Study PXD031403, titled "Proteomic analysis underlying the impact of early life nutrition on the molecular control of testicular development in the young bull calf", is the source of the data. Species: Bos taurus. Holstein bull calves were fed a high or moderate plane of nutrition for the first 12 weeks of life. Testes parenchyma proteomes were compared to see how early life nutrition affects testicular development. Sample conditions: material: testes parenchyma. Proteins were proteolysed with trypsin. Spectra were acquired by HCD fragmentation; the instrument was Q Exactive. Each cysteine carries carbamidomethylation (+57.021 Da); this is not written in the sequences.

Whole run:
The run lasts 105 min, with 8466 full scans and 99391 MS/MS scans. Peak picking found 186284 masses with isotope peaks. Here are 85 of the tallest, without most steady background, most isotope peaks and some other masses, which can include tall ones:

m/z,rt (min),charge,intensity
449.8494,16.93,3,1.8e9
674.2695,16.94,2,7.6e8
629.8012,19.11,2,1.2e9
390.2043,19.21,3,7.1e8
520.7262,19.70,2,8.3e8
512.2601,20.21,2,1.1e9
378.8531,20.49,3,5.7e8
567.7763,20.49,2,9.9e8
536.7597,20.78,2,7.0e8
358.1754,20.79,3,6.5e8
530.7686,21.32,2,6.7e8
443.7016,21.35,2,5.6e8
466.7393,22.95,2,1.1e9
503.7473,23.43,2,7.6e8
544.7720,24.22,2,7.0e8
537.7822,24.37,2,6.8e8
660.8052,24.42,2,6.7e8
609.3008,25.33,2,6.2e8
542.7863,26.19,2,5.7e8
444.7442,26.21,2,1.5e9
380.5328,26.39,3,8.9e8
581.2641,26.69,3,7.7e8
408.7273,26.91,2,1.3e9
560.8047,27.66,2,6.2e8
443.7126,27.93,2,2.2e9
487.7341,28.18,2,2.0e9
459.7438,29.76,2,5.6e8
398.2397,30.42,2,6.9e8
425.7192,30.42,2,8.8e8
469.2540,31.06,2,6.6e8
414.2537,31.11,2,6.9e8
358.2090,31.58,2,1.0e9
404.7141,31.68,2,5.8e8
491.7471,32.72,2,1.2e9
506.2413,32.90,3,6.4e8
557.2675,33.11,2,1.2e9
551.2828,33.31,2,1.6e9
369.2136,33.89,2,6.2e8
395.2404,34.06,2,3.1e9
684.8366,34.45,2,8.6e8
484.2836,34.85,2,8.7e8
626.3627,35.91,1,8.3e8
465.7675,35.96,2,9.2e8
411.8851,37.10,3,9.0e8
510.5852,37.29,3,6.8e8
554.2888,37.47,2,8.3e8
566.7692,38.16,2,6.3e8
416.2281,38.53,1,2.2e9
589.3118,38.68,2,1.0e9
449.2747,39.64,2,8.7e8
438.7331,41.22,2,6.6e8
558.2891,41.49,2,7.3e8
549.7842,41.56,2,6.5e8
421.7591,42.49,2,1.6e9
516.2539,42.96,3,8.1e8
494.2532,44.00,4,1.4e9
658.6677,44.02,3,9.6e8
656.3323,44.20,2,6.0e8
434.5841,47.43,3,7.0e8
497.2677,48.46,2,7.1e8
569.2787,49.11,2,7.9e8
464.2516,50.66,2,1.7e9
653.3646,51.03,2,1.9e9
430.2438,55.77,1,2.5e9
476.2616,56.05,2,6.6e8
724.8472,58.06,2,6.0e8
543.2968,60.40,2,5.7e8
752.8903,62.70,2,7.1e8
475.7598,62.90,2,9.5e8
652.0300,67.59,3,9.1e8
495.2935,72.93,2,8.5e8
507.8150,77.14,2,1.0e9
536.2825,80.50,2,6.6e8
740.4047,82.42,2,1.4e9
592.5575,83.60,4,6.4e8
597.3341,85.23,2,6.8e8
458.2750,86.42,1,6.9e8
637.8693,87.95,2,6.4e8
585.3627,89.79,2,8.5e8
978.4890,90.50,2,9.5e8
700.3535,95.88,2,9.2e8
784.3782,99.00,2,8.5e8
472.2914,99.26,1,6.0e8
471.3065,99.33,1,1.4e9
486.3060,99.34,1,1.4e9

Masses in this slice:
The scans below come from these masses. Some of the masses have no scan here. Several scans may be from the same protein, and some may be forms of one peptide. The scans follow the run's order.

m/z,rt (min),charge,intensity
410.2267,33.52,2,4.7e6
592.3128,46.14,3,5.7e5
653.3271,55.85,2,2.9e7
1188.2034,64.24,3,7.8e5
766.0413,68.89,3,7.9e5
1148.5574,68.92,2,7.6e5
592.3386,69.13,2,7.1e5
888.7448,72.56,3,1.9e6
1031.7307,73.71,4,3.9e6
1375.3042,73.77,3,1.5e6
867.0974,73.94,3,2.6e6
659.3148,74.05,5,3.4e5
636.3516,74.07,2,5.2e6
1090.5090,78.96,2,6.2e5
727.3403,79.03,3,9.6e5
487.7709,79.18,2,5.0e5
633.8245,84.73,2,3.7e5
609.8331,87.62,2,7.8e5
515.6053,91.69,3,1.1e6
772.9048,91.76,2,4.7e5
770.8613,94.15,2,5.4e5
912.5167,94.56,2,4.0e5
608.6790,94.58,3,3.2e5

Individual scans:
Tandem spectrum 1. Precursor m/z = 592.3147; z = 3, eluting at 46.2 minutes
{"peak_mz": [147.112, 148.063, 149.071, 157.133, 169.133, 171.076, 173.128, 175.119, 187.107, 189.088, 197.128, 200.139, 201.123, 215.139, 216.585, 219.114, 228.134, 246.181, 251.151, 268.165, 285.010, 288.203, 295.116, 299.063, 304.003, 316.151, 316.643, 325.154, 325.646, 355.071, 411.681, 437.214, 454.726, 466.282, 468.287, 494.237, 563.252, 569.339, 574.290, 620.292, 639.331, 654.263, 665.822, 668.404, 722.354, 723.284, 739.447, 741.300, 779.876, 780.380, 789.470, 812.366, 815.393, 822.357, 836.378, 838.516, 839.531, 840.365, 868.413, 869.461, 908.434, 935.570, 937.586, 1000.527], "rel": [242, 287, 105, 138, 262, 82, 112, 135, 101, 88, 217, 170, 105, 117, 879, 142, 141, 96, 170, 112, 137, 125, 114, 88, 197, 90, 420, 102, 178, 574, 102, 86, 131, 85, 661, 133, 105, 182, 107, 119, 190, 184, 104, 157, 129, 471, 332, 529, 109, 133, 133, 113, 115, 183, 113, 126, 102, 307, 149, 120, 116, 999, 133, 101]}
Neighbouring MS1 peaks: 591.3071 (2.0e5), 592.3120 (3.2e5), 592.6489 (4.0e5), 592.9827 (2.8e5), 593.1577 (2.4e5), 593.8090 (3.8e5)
Identified fragments:
y1 147.112
y5 569.339
y6 668.404
y7 739.447
y8 838.516
y9 935.570
y9^2+ 468.287
b2 251.151
b4 437.214
b4^2+ 219.114
b5 494.237
b6 654.263
b7 741.300
b8 840.365
b7-H2O 723.284
b8-H2O 822.357
b8-H2O^2+ 411.681
int PVA 268.165
Peptide: HLEGGCSVPVAVHTAIK (confident)
From: Porphobilinogen deaminase (HMBS, Q2KIN5)

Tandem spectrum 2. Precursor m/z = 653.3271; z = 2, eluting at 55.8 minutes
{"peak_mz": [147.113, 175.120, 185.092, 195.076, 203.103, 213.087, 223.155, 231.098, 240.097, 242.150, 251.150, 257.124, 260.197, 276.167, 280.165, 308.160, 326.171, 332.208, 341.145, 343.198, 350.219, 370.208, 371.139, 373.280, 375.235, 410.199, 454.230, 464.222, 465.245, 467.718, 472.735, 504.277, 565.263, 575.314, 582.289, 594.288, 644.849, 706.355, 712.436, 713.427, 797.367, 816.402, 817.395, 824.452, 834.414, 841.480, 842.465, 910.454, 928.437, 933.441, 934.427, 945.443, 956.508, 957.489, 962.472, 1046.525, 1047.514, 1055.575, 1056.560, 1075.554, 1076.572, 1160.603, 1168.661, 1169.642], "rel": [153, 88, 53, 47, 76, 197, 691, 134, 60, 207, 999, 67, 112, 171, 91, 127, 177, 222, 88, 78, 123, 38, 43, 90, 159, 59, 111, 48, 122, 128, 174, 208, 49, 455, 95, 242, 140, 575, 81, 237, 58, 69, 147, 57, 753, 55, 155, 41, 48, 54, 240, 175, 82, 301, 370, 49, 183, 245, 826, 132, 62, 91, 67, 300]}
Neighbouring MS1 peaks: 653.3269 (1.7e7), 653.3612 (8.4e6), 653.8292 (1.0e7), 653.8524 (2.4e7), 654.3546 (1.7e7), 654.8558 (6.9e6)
Identified fragments:
y1 175.120
y2 276.167
y3 375.235
y4 504.277
y5 575.314
y6 706.355
y7 834.414
y8 962.472
y9 1075.554
b2 231.098
y7-H2O 816.402
y7-NH3 817.395
y8-NH3 945.443
y8-H2O^2+ 472.735
b2-H2O 213.087
b3-H2O 326.171
b4-H2O 454.230
b5-H2O 582.289
a2 203.103
int TLQ 343.198
int LQQ 370.208
Peptide: ETLQQMAEVTR (confident)
From: Glucosidase 2 subunit beta (PRKCSH, Q28034)
Likely also present: HLVDEPQNLIK (2+), giving y1 147.113, b2 251.150, y2 260.197, b3 350.219, y3 373.280, b4 465.245, b5 594.288, y6 712.436, y7 841.480, b8 933.441, y8 956.508, b9 1046.525, y9 1055.575, y10 1168.661

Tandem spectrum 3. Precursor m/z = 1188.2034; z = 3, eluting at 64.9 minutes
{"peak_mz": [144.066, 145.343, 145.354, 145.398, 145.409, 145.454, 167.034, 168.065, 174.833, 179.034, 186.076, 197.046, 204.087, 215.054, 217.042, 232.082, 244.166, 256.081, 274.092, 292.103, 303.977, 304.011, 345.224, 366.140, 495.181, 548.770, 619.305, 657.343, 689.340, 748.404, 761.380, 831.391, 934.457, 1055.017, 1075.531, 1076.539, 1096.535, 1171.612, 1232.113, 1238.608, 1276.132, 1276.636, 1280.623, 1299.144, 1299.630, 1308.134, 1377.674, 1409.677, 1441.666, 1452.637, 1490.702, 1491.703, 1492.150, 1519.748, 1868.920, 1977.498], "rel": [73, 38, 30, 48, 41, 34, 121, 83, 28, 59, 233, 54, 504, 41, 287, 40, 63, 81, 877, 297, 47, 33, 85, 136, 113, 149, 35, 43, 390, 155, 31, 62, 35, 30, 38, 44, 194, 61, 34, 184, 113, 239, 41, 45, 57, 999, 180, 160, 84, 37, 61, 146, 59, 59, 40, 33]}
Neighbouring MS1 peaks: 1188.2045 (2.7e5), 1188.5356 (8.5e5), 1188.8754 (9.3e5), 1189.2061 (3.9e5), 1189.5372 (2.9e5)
Identified fragments: none made
Peptide: no peptide assigned

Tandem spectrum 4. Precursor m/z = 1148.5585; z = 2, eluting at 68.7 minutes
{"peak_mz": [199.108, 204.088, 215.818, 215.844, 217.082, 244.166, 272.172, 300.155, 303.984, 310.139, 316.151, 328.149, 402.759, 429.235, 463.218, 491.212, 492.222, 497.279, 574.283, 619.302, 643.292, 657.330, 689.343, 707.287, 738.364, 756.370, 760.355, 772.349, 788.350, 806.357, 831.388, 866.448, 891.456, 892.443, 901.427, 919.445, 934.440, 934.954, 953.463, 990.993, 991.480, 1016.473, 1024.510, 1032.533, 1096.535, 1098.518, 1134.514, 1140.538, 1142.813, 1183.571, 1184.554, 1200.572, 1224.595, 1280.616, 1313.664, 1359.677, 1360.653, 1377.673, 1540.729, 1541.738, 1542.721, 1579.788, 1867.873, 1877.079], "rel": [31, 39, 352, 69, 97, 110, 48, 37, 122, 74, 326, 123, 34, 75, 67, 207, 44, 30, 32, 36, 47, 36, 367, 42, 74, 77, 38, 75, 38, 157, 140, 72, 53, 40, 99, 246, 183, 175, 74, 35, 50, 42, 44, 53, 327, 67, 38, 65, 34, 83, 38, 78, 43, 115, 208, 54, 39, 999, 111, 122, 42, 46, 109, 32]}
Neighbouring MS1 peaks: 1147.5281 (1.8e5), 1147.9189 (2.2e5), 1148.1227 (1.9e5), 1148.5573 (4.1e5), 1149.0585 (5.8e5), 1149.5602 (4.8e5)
Identified fragments:
y2 244.166
y5 619.302
y7 831.388
y10 1096.535
y11 1183.571
y12 1280.616
y13 1377.673
y13^2+ 689.343
y14 1540.729
y17 1867.873
y17^2+ 934.440
y18^2+ 990.993
b2 217.082
b3 316.151
b4 429.235
b7 756.370
b8 919.445
b9 1016.473
b11 1200.572
y10-CH4SO 1032.533
y13-CH4SO 1313.664
y13-H2O 1359.677
y13-NH3 1360.653
b7-H2O 738.364
b8-H2O 901.427
int PT 199.108
int PTE-H2O 310.139
int PTE 328.149
int PTEY 491.212
y14 M+1 1541.738
Peptide: SEVLPTEYPPSPPAPDVM[Oxidation]EPK (confident)
From: Glucosidase 2 subunit beta (PRKCSH, Q28034)

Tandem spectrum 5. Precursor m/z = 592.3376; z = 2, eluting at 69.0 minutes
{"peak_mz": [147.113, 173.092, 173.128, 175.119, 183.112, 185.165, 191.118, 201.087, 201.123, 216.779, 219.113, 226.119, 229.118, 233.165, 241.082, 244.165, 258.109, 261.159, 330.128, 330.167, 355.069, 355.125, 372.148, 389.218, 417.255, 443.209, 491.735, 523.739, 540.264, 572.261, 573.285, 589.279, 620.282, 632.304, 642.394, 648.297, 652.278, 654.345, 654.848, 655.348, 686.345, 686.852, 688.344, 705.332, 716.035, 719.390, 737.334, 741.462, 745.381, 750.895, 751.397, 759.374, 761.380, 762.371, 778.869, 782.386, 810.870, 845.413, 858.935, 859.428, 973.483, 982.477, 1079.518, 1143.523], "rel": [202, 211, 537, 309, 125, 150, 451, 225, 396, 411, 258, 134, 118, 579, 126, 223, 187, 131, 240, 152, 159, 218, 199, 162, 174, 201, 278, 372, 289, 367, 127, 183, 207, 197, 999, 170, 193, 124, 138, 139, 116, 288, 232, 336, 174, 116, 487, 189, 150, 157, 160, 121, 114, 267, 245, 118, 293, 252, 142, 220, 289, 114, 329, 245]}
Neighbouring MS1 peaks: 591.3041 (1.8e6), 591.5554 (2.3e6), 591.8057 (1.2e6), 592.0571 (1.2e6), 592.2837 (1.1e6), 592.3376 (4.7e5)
Identified fragments:
y1 175.119
y6 642.394
y7 741.462
b2 201.087
b3 330.128
b4 443.209
a2 173.092
Peptide: AEELVPALVSR (confident)
From: tRNA (uracil-5-)-methyltransferase homolog A (TRMT2A, E1BMX2)

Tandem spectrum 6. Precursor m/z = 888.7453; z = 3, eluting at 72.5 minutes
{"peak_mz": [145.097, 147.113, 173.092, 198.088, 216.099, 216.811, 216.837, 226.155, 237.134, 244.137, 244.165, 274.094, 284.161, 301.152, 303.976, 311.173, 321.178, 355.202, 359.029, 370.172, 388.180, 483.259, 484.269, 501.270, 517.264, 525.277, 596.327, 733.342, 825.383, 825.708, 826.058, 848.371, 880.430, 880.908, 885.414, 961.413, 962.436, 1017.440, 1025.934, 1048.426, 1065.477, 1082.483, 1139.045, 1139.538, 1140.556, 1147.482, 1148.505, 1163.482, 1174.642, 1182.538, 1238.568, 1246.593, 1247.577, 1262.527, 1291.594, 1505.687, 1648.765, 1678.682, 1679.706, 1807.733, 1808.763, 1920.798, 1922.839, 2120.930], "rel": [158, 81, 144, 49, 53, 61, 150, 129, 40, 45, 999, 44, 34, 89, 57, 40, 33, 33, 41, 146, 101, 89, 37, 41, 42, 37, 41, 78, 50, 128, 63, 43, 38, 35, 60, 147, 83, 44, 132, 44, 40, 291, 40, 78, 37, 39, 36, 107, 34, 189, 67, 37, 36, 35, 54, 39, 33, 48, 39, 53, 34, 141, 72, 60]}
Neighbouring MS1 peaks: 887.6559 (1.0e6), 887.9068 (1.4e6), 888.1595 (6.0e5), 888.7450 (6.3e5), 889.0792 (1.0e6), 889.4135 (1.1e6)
Identified fragments:
y1 147.113
y2 244.165
y5 517.264
y7 733.342
y8 848.371
y10 1163.482
y11 1291.594
y13 1505.687
y17^2+ 961.413
y18^2+ 1025.934
y19^2+ 1082.483
y20^2+ 1139.045
y21^2+ 1182.538
y22^2+ 1246.593
b2 173.092
b3 301.152
b4 388.180
b5 501.270
y2-H2O 226.155
y18-NH3^2+ 1017.440
b4-H2O 370.172
b5-H2O 483.259
b19-H2O^2+ 1065.477
a2 145.097
int QS-H2O 198.088
int QS 216.099
y20^2+ M+1 1139.538
Peptide: TAQSILESEAEDVKWEDSETGDPK (confident)
From: Ribonuclease H2 subunit A (RNASEH2A, Q2TBT5)

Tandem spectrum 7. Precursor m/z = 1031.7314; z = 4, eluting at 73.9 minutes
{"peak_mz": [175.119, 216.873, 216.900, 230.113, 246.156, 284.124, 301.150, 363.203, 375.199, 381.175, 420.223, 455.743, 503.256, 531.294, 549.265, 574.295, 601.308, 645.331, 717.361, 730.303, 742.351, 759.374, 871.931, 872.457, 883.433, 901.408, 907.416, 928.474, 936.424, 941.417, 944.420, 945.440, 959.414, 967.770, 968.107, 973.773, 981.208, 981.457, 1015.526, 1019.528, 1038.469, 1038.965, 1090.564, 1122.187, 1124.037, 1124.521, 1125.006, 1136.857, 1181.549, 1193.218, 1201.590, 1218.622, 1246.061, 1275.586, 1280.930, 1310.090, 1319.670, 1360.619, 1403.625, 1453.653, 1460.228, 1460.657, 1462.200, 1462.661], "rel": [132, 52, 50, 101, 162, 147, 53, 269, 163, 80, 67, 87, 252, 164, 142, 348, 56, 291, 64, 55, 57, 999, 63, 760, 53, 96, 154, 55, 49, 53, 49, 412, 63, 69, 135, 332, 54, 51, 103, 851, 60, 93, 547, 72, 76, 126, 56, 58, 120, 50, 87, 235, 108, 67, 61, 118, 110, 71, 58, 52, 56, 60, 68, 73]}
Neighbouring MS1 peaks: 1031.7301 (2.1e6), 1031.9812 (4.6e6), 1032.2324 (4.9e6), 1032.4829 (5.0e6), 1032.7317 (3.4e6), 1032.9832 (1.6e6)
Identified fragments:
y1 175.119
y2 246.156
y3 375.199
y4 503.256
y5 574.295
y6 645.331
y7 759.374
y8 872.457
y9 1019.528
y10 1090.564
y11 1218.622
y12 1319.670
y35^3+ 1280.930
b3 284.124
b4 381.175
b6 549.265
b8 717.361
b13 1201.590
b20^2+ 1038.469
b27^2+ 1453.653
y7-NH3 742.351
int QT 230.113
int QTA 301.150
int APPP 363.203
int PPPAPA 531.294
int PPYDEQ 730.303
b20^2+ M+1 1038.965
Peptide: DAPPPAPAPQTASPTEEDRM[Oxidation]PPYDEQTQAFINAAQEAR (probable)
From: Glucosidase 2 subunit beta (PRKCSH, Q28034)

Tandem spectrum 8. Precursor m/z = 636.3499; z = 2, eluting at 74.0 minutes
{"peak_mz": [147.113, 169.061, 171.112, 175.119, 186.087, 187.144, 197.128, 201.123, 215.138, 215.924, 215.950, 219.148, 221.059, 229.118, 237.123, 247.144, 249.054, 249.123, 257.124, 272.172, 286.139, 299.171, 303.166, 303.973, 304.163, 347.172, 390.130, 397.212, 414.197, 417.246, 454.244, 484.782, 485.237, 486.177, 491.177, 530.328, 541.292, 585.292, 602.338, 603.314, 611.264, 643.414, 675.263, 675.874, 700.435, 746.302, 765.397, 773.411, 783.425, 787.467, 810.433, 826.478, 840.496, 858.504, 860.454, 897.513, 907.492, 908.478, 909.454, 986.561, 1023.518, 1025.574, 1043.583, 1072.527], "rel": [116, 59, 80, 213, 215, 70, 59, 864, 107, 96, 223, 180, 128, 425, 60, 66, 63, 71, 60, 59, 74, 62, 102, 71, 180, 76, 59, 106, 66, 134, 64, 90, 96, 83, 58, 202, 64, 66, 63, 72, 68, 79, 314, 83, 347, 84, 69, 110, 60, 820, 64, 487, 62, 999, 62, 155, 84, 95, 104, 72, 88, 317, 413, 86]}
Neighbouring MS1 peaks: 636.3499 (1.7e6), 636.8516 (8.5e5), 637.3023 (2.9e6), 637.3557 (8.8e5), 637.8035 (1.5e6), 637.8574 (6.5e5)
Identified fragments:
y1 175.119
y2 304.163
y3 417.246
y4 530.328
y5 643.414
y6 700.435
y7 787.467
y8 858.504
y9 986.561
y10 1043.583
b2 229.118
b3 286.139
b4 414.197
b5 485.237
y8-H2O 840.496
y9-H2O^2+ 484.782
y10-H2O 1025.574
a2 201.123
int LG 171.112
int GQ 186.087
int GQA 257.124
int LGQ 299.171
Peptide: DLGQASGLLLER (confident)
From: Methyltransferase-like 26 (METTL26, Q32KX8)

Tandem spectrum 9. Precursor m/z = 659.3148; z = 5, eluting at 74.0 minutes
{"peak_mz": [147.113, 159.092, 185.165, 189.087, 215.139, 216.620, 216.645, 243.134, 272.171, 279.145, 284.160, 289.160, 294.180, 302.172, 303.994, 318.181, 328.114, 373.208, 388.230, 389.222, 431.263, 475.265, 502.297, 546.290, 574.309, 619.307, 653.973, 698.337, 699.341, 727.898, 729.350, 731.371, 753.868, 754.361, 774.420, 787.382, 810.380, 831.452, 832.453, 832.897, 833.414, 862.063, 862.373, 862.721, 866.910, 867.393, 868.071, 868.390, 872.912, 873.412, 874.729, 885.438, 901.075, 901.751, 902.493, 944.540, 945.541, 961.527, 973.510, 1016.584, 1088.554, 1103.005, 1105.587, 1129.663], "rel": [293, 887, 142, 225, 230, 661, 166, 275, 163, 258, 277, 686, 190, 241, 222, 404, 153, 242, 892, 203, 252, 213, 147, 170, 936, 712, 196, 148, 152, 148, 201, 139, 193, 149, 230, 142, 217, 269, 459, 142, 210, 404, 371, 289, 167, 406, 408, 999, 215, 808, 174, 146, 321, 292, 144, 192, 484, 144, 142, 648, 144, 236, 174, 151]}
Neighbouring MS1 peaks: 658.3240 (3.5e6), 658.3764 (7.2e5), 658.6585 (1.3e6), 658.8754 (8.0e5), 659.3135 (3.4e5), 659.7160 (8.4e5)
Identified fragments:
y3 289.160
y4 388.230
y5 574.309
y11 1088.554
b20^2+ 1103.005
y5-NH3^2+ 279.145
imm. W 159.092
Peptide: AGQDHVDFGSTEPHTVLFHEPGSSSVWVGGR (possible)
From: Semaphorin-7A (SEMA7A, A0AAA9SEK8), if the peptide is right
Likely also present: TSIAIDTIINQK (2+), giving y1 147.113, b2 189.087, b3 302.172, b4 373.208, y4 502.297, y7 831.452, y8 944.540

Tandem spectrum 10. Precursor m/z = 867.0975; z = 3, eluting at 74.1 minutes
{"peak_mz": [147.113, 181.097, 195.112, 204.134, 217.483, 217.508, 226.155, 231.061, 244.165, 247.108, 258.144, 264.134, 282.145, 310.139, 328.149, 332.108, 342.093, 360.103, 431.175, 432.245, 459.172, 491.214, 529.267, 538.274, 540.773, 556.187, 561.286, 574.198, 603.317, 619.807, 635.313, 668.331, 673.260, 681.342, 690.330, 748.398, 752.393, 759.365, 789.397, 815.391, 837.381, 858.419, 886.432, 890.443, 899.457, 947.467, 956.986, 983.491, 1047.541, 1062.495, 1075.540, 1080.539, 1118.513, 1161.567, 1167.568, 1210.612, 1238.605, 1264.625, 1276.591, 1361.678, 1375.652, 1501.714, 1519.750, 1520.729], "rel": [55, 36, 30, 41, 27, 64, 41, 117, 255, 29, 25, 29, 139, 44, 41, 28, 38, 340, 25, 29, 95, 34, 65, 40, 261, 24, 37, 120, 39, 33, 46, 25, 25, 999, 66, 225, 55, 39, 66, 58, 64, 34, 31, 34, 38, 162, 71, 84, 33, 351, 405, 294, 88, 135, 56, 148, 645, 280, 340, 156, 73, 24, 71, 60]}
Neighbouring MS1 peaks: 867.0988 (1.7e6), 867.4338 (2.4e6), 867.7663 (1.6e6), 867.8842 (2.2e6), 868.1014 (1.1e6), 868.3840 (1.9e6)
Identified fragments:
y1 147.113
y2 244.165
y5 603.317
y7 815.391
y8 886.432
y9 983.491
y10 1080.539
y10^2+ 540.773
y11 1167.568
y12 1264.625
y13 1361.678
y13^2+ 681.342
b5 635.313
b6 748.398
b9 1075.540
b9^2+ 538.274
b10 1238.605
b10^2+ 619.807
b11^2+ 668.331
b13 1519.750
y2-H2O 226.155
b9-H2O^2+ 529.267
a9 1047.541
a10 1210.612
int PP 195.112
int PPS-H2O 264.134
int PPS 282.145
int PTE-H2O 310.139
int PTE 328.149
int PTEY 491.214
Peptide: YRSEVLPTEYPPSPPAPDVMEPK (confident)
From: Glucosidase 2 subunit beta (PRKCSH, Q28034)

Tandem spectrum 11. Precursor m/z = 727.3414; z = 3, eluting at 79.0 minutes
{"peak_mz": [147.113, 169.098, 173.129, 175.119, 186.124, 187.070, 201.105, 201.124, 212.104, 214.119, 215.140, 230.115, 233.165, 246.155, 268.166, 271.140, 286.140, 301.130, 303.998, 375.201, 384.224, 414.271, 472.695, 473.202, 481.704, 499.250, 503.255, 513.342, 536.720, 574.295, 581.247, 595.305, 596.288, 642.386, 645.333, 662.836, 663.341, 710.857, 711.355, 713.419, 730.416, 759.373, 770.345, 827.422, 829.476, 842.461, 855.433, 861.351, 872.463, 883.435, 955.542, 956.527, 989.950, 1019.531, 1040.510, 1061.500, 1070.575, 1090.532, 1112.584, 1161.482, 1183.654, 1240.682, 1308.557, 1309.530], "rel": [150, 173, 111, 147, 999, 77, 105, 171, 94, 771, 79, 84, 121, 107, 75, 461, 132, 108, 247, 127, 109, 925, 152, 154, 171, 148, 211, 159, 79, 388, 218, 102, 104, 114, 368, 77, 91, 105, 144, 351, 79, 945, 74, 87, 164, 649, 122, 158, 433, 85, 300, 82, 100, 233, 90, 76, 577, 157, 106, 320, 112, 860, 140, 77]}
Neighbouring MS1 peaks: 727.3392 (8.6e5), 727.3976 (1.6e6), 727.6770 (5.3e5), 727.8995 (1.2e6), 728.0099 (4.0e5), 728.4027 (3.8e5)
Relative to scan 7, this peptide measures about 1943.89 Da lighter. The peaks in common include scan 7's y2, y3, y4, y5, y6, y7, y8 and y9.
Identified fragments:
y1 175.119
y2 246.155
y3 375.201
y4 503.255
y5 574.295
y6 645.333
y7 759.373
y8 872.463
y9 1019.531
b7 861.351
b10 1161.482
b11 1308.557
y8-NH3 855.433
a2 201.105
int PPYD 473.202
Peptide: MPPYDEQTQAFINAAQEAR (confident)
From: Glucosidase 2 subunit beta (PRKCSH, Q28034)
Likely also present: NVGLDIEAEVPAVK (2+), giving y1 147.113, b2 214.119, b3 271.140, b4 384.224, y4 414.271, b5 499.250, y5 513.342, y6 642.386, y7 713.419, y8 842.461, y9 955.542, y10 1070.575, y11 1183.654, y12 1240.682

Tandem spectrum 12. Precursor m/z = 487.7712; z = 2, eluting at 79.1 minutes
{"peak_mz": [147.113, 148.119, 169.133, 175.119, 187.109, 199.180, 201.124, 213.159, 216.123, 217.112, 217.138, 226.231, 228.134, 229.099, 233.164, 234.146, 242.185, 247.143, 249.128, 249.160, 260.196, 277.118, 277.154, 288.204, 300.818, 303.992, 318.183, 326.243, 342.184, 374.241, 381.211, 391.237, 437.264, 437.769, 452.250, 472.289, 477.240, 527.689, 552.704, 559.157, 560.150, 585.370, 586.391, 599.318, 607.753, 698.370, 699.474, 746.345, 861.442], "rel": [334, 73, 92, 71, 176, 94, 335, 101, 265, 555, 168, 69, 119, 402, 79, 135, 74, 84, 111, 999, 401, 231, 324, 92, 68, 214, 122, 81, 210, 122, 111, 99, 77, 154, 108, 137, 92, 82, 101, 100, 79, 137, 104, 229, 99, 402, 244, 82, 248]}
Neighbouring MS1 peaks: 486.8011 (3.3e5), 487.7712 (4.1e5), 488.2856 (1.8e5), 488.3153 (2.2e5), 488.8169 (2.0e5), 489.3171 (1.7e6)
Identified fragments:
y1 147.113
y2 234.146
y3 381.211
y4 452.250
y5 599.318
y7 861.442
b2 277.154
a2 249.160
int VFA 318.183
Peptide: IYVFAFSK (confident)
From: Semaphorin-7A (SEMA7A, A0AAA9SEK8)

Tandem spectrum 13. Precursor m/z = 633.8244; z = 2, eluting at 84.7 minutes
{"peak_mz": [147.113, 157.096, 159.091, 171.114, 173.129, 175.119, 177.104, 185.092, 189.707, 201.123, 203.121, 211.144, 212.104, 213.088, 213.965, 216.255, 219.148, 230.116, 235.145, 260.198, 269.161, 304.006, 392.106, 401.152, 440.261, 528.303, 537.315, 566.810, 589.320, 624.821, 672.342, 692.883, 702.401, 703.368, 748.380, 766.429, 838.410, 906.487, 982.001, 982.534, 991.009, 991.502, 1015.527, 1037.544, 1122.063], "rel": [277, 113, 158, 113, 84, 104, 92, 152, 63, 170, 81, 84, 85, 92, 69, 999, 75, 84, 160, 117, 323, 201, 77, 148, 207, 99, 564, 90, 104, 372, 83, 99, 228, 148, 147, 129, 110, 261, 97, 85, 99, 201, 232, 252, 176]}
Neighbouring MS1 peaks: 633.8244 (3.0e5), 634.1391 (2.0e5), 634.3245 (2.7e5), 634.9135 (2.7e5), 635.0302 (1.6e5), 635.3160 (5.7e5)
Identified fragments:
y1 147.113
y2 260.198
y5 589.320
y6 702.401
y8 906.487
y9 1037.544
b2 230.116
b2-H2O 212.104
b2-NH3 213.088
b4-NH3 401.152
prec-H2O^2+ 624.821
Peptide: QTMGFLEEALK (confident)
From: Exocyst complex component 8 (EXOC8, A4IF89)

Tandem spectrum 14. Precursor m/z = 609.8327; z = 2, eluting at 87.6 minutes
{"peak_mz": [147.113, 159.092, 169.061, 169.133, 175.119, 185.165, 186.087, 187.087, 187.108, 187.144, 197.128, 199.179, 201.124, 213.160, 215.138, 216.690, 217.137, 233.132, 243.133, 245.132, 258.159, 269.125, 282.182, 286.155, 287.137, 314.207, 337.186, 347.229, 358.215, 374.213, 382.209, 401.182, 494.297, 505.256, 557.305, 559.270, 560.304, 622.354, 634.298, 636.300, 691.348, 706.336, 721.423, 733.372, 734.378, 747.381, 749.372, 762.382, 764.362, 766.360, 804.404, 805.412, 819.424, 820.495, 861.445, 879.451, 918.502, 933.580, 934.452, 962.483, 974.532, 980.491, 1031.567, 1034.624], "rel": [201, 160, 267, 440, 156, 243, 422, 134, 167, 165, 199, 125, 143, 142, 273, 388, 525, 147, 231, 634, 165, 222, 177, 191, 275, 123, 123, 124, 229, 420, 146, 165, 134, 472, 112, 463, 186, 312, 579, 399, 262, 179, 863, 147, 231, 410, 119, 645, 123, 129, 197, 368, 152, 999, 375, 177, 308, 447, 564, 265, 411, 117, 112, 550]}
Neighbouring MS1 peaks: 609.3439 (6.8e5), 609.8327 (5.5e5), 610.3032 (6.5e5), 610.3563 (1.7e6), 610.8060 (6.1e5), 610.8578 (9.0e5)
Identified fragments:
y1 147.113
y5 560.304
y6 691.348
y7 762.382
y8 861.445
y9 974.532
b2 245.132
b3 358.215
a2 217.137
Peptide: LMLVAMANDLK (confident)
From: Dehydrogenase/reductase (SDR family) member 7 (DHRS7, Q24K14)
Likely also present: GQTLVVQFTVK (2+), giving b2 186.087, b3 287.137, y3 347.229, y4 494.297, y5 622.354, y6 721.423, y7 820.495, y8 933.580, y9 1034.624

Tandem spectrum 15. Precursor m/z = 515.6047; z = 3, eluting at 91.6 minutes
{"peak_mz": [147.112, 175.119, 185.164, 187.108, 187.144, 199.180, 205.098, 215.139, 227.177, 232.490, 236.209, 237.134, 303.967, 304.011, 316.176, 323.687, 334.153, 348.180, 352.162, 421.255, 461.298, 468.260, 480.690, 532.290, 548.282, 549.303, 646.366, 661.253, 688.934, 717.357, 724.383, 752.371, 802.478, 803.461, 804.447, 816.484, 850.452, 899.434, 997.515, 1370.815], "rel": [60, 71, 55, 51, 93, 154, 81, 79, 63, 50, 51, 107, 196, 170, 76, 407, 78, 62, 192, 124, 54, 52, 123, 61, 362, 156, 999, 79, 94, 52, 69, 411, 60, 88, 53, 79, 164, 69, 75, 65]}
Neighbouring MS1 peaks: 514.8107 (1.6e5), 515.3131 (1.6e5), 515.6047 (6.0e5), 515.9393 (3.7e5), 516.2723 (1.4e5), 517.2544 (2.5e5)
Identified fragments:
y1 175.119
y3 421.255
y5 646.366
y5^2+ 323.687
y7 850.452
y8 997.515
b2 237.134
b3 352.162
b5 548.282
b6^2+ 348.180
b7 752.371
b8 899.434
y4-NH3 532.290
b3-H2O 334.153
int FG 205.098
Peptide: HVDPVFGFPQFVR (confident)
From: Ribonuclease H2 subunit A (RNASEH2A, Q2TBT5)

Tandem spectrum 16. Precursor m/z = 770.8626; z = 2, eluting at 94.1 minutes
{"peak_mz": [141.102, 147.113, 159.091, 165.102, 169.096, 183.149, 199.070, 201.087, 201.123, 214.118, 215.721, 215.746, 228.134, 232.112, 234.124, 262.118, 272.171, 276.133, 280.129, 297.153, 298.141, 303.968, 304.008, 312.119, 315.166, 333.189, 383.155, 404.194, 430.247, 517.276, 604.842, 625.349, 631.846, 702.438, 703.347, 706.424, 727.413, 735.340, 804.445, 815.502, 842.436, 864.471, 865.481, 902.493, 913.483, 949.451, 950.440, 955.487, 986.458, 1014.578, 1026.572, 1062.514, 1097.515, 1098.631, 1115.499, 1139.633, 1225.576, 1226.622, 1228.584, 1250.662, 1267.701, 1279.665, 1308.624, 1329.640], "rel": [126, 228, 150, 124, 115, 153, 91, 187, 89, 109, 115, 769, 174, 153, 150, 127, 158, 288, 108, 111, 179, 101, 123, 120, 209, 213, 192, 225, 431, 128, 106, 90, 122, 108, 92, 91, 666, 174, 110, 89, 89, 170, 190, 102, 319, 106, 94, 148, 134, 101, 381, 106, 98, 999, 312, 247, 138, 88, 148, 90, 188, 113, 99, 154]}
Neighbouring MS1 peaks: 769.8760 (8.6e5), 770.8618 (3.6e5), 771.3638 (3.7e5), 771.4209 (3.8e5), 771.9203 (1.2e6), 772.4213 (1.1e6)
Identified fragments:
y1 147.113
y2 333.189
y5 735.340
y8 1062.514
y9 1225.576
b2 169.096
a2 141.102
imm. W 159.091
Peptide: APM[Oxidation]YLDVTWDWK (probable)
From: Methyltransferase-like 26 (METTL26, Q32KX8)

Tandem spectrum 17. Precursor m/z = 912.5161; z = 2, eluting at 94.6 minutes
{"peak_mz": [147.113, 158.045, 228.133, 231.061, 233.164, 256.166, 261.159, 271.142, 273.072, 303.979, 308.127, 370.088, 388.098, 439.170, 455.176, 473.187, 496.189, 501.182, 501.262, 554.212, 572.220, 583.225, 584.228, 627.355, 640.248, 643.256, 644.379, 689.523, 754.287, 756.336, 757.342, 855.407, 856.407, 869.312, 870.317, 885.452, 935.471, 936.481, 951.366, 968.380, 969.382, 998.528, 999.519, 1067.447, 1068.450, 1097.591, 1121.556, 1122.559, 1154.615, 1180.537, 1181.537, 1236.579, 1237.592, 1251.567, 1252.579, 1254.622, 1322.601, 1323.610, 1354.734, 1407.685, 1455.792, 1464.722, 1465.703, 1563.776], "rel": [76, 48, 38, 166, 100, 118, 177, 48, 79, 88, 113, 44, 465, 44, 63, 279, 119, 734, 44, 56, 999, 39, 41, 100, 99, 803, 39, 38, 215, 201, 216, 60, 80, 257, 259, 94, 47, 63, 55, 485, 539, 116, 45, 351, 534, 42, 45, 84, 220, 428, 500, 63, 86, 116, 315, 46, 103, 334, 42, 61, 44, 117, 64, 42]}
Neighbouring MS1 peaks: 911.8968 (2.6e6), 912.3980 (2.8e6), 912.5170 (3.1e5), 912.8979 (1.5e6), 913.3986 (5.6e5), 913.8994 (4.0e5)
Identified fragments:
y6 627.355
y8 885.452
y9 998.528
y10 1097.591
y11 1154.615
y13 1354.734
y14 1455.792
b3 256.166
Peptide: AAILTTVGVLEEPLGNAR (probable)
From: Protein phosphatase 6 regulatory subunit 2 (PPP6R2, G3X7E2)

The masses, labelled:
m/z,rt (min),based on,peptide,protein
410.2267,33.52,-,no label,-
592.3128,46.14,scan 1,HLEGGCSVPVAVHTAIK,HMBS
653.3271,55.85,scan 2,ETLQQMAEVTR,PRKCSH
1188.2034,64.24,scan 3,no label,-
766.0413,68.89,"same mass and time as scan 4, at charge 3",SEVLPTEYPPSPPAPDVM[Oxidation]EPK,PRKCSH
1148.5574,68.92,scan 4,SEVLPTEYPPSPPAPDVM[Oxidation]EPK,PRKCSH
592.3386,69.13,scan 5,AEELVPALVSR,TRMT2A
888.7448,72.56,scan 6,TAQSILESEAEDVKWEDSETGDPK,RNASEH2A
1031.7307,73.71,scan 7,DAPPPAPAPQTASPTEEDRM[Oxidation]PPYDEQTQAFINAAQEAR,PRKCSH
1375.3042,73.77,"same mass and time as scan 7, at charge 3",DAPPPAPAPQTASPTEEDRM[Oxidation]PPYDEQTQAFINAAQEAR,PRKCSH
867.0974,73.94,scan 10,YRSEVLPTEYPPSPPAPDVMEPK,PRKCSH
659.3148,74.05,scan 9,AGQDHVDFGSTEPHTVLFHEPGSSSVWVGGR (uncertain),"SEMA7A, if the peptide is right"
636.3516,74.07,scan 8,DLGQASGLLLER,METTL26
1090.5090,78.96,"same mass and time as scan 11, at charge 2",MPPYDEQTQAFINAAQEAR,PRKCSH
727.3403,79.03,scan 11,MPPYDEQTQAFINAAQEAR,PRKCSH
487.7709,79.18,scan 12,IYVFAFSK,SEMA7A
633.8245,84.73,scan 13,QTMGFLEEALK,EXOC8
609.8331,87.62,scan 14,LMLVAMANDLK,DHRS7
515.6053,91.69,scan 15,HVDPVFGFPQFVR,RNASEH2A
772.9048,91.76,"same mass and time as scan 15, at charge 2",HVDPVFGFPQFVR,RNASEH2A
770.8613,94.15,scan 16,APM[Oxidation]YLDVTWDWK,METTL26
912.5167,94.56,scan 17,AAILTTVGVLEEPLGNAR,PPP6R2
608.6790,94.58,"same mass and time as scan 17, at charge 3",AAILTTVGVLEEPLGNAR,PPP6R2

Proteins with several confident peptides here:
- Scans 2, 4, 7, 10 and 11: 5 peptides of Glucosidase 2 subunit beta (PRKCSH, Q28034). These scans cover residues 124-134, 279-301 and 342-379 of its 533 residues.
- Scans 6 and 15: 2 peptides of Ribonuclease H2 subunit A (RNASEH2A, Q2TBT5). These scans cover residues 224-236 and 241-264 of its 299 residues.
- Scans 8 and 16: 2 peptides of Methyltransferase-like 26 (METTL26, Q32KX8). These scans cover residues 81-92 and 177-188 of its 204 residues.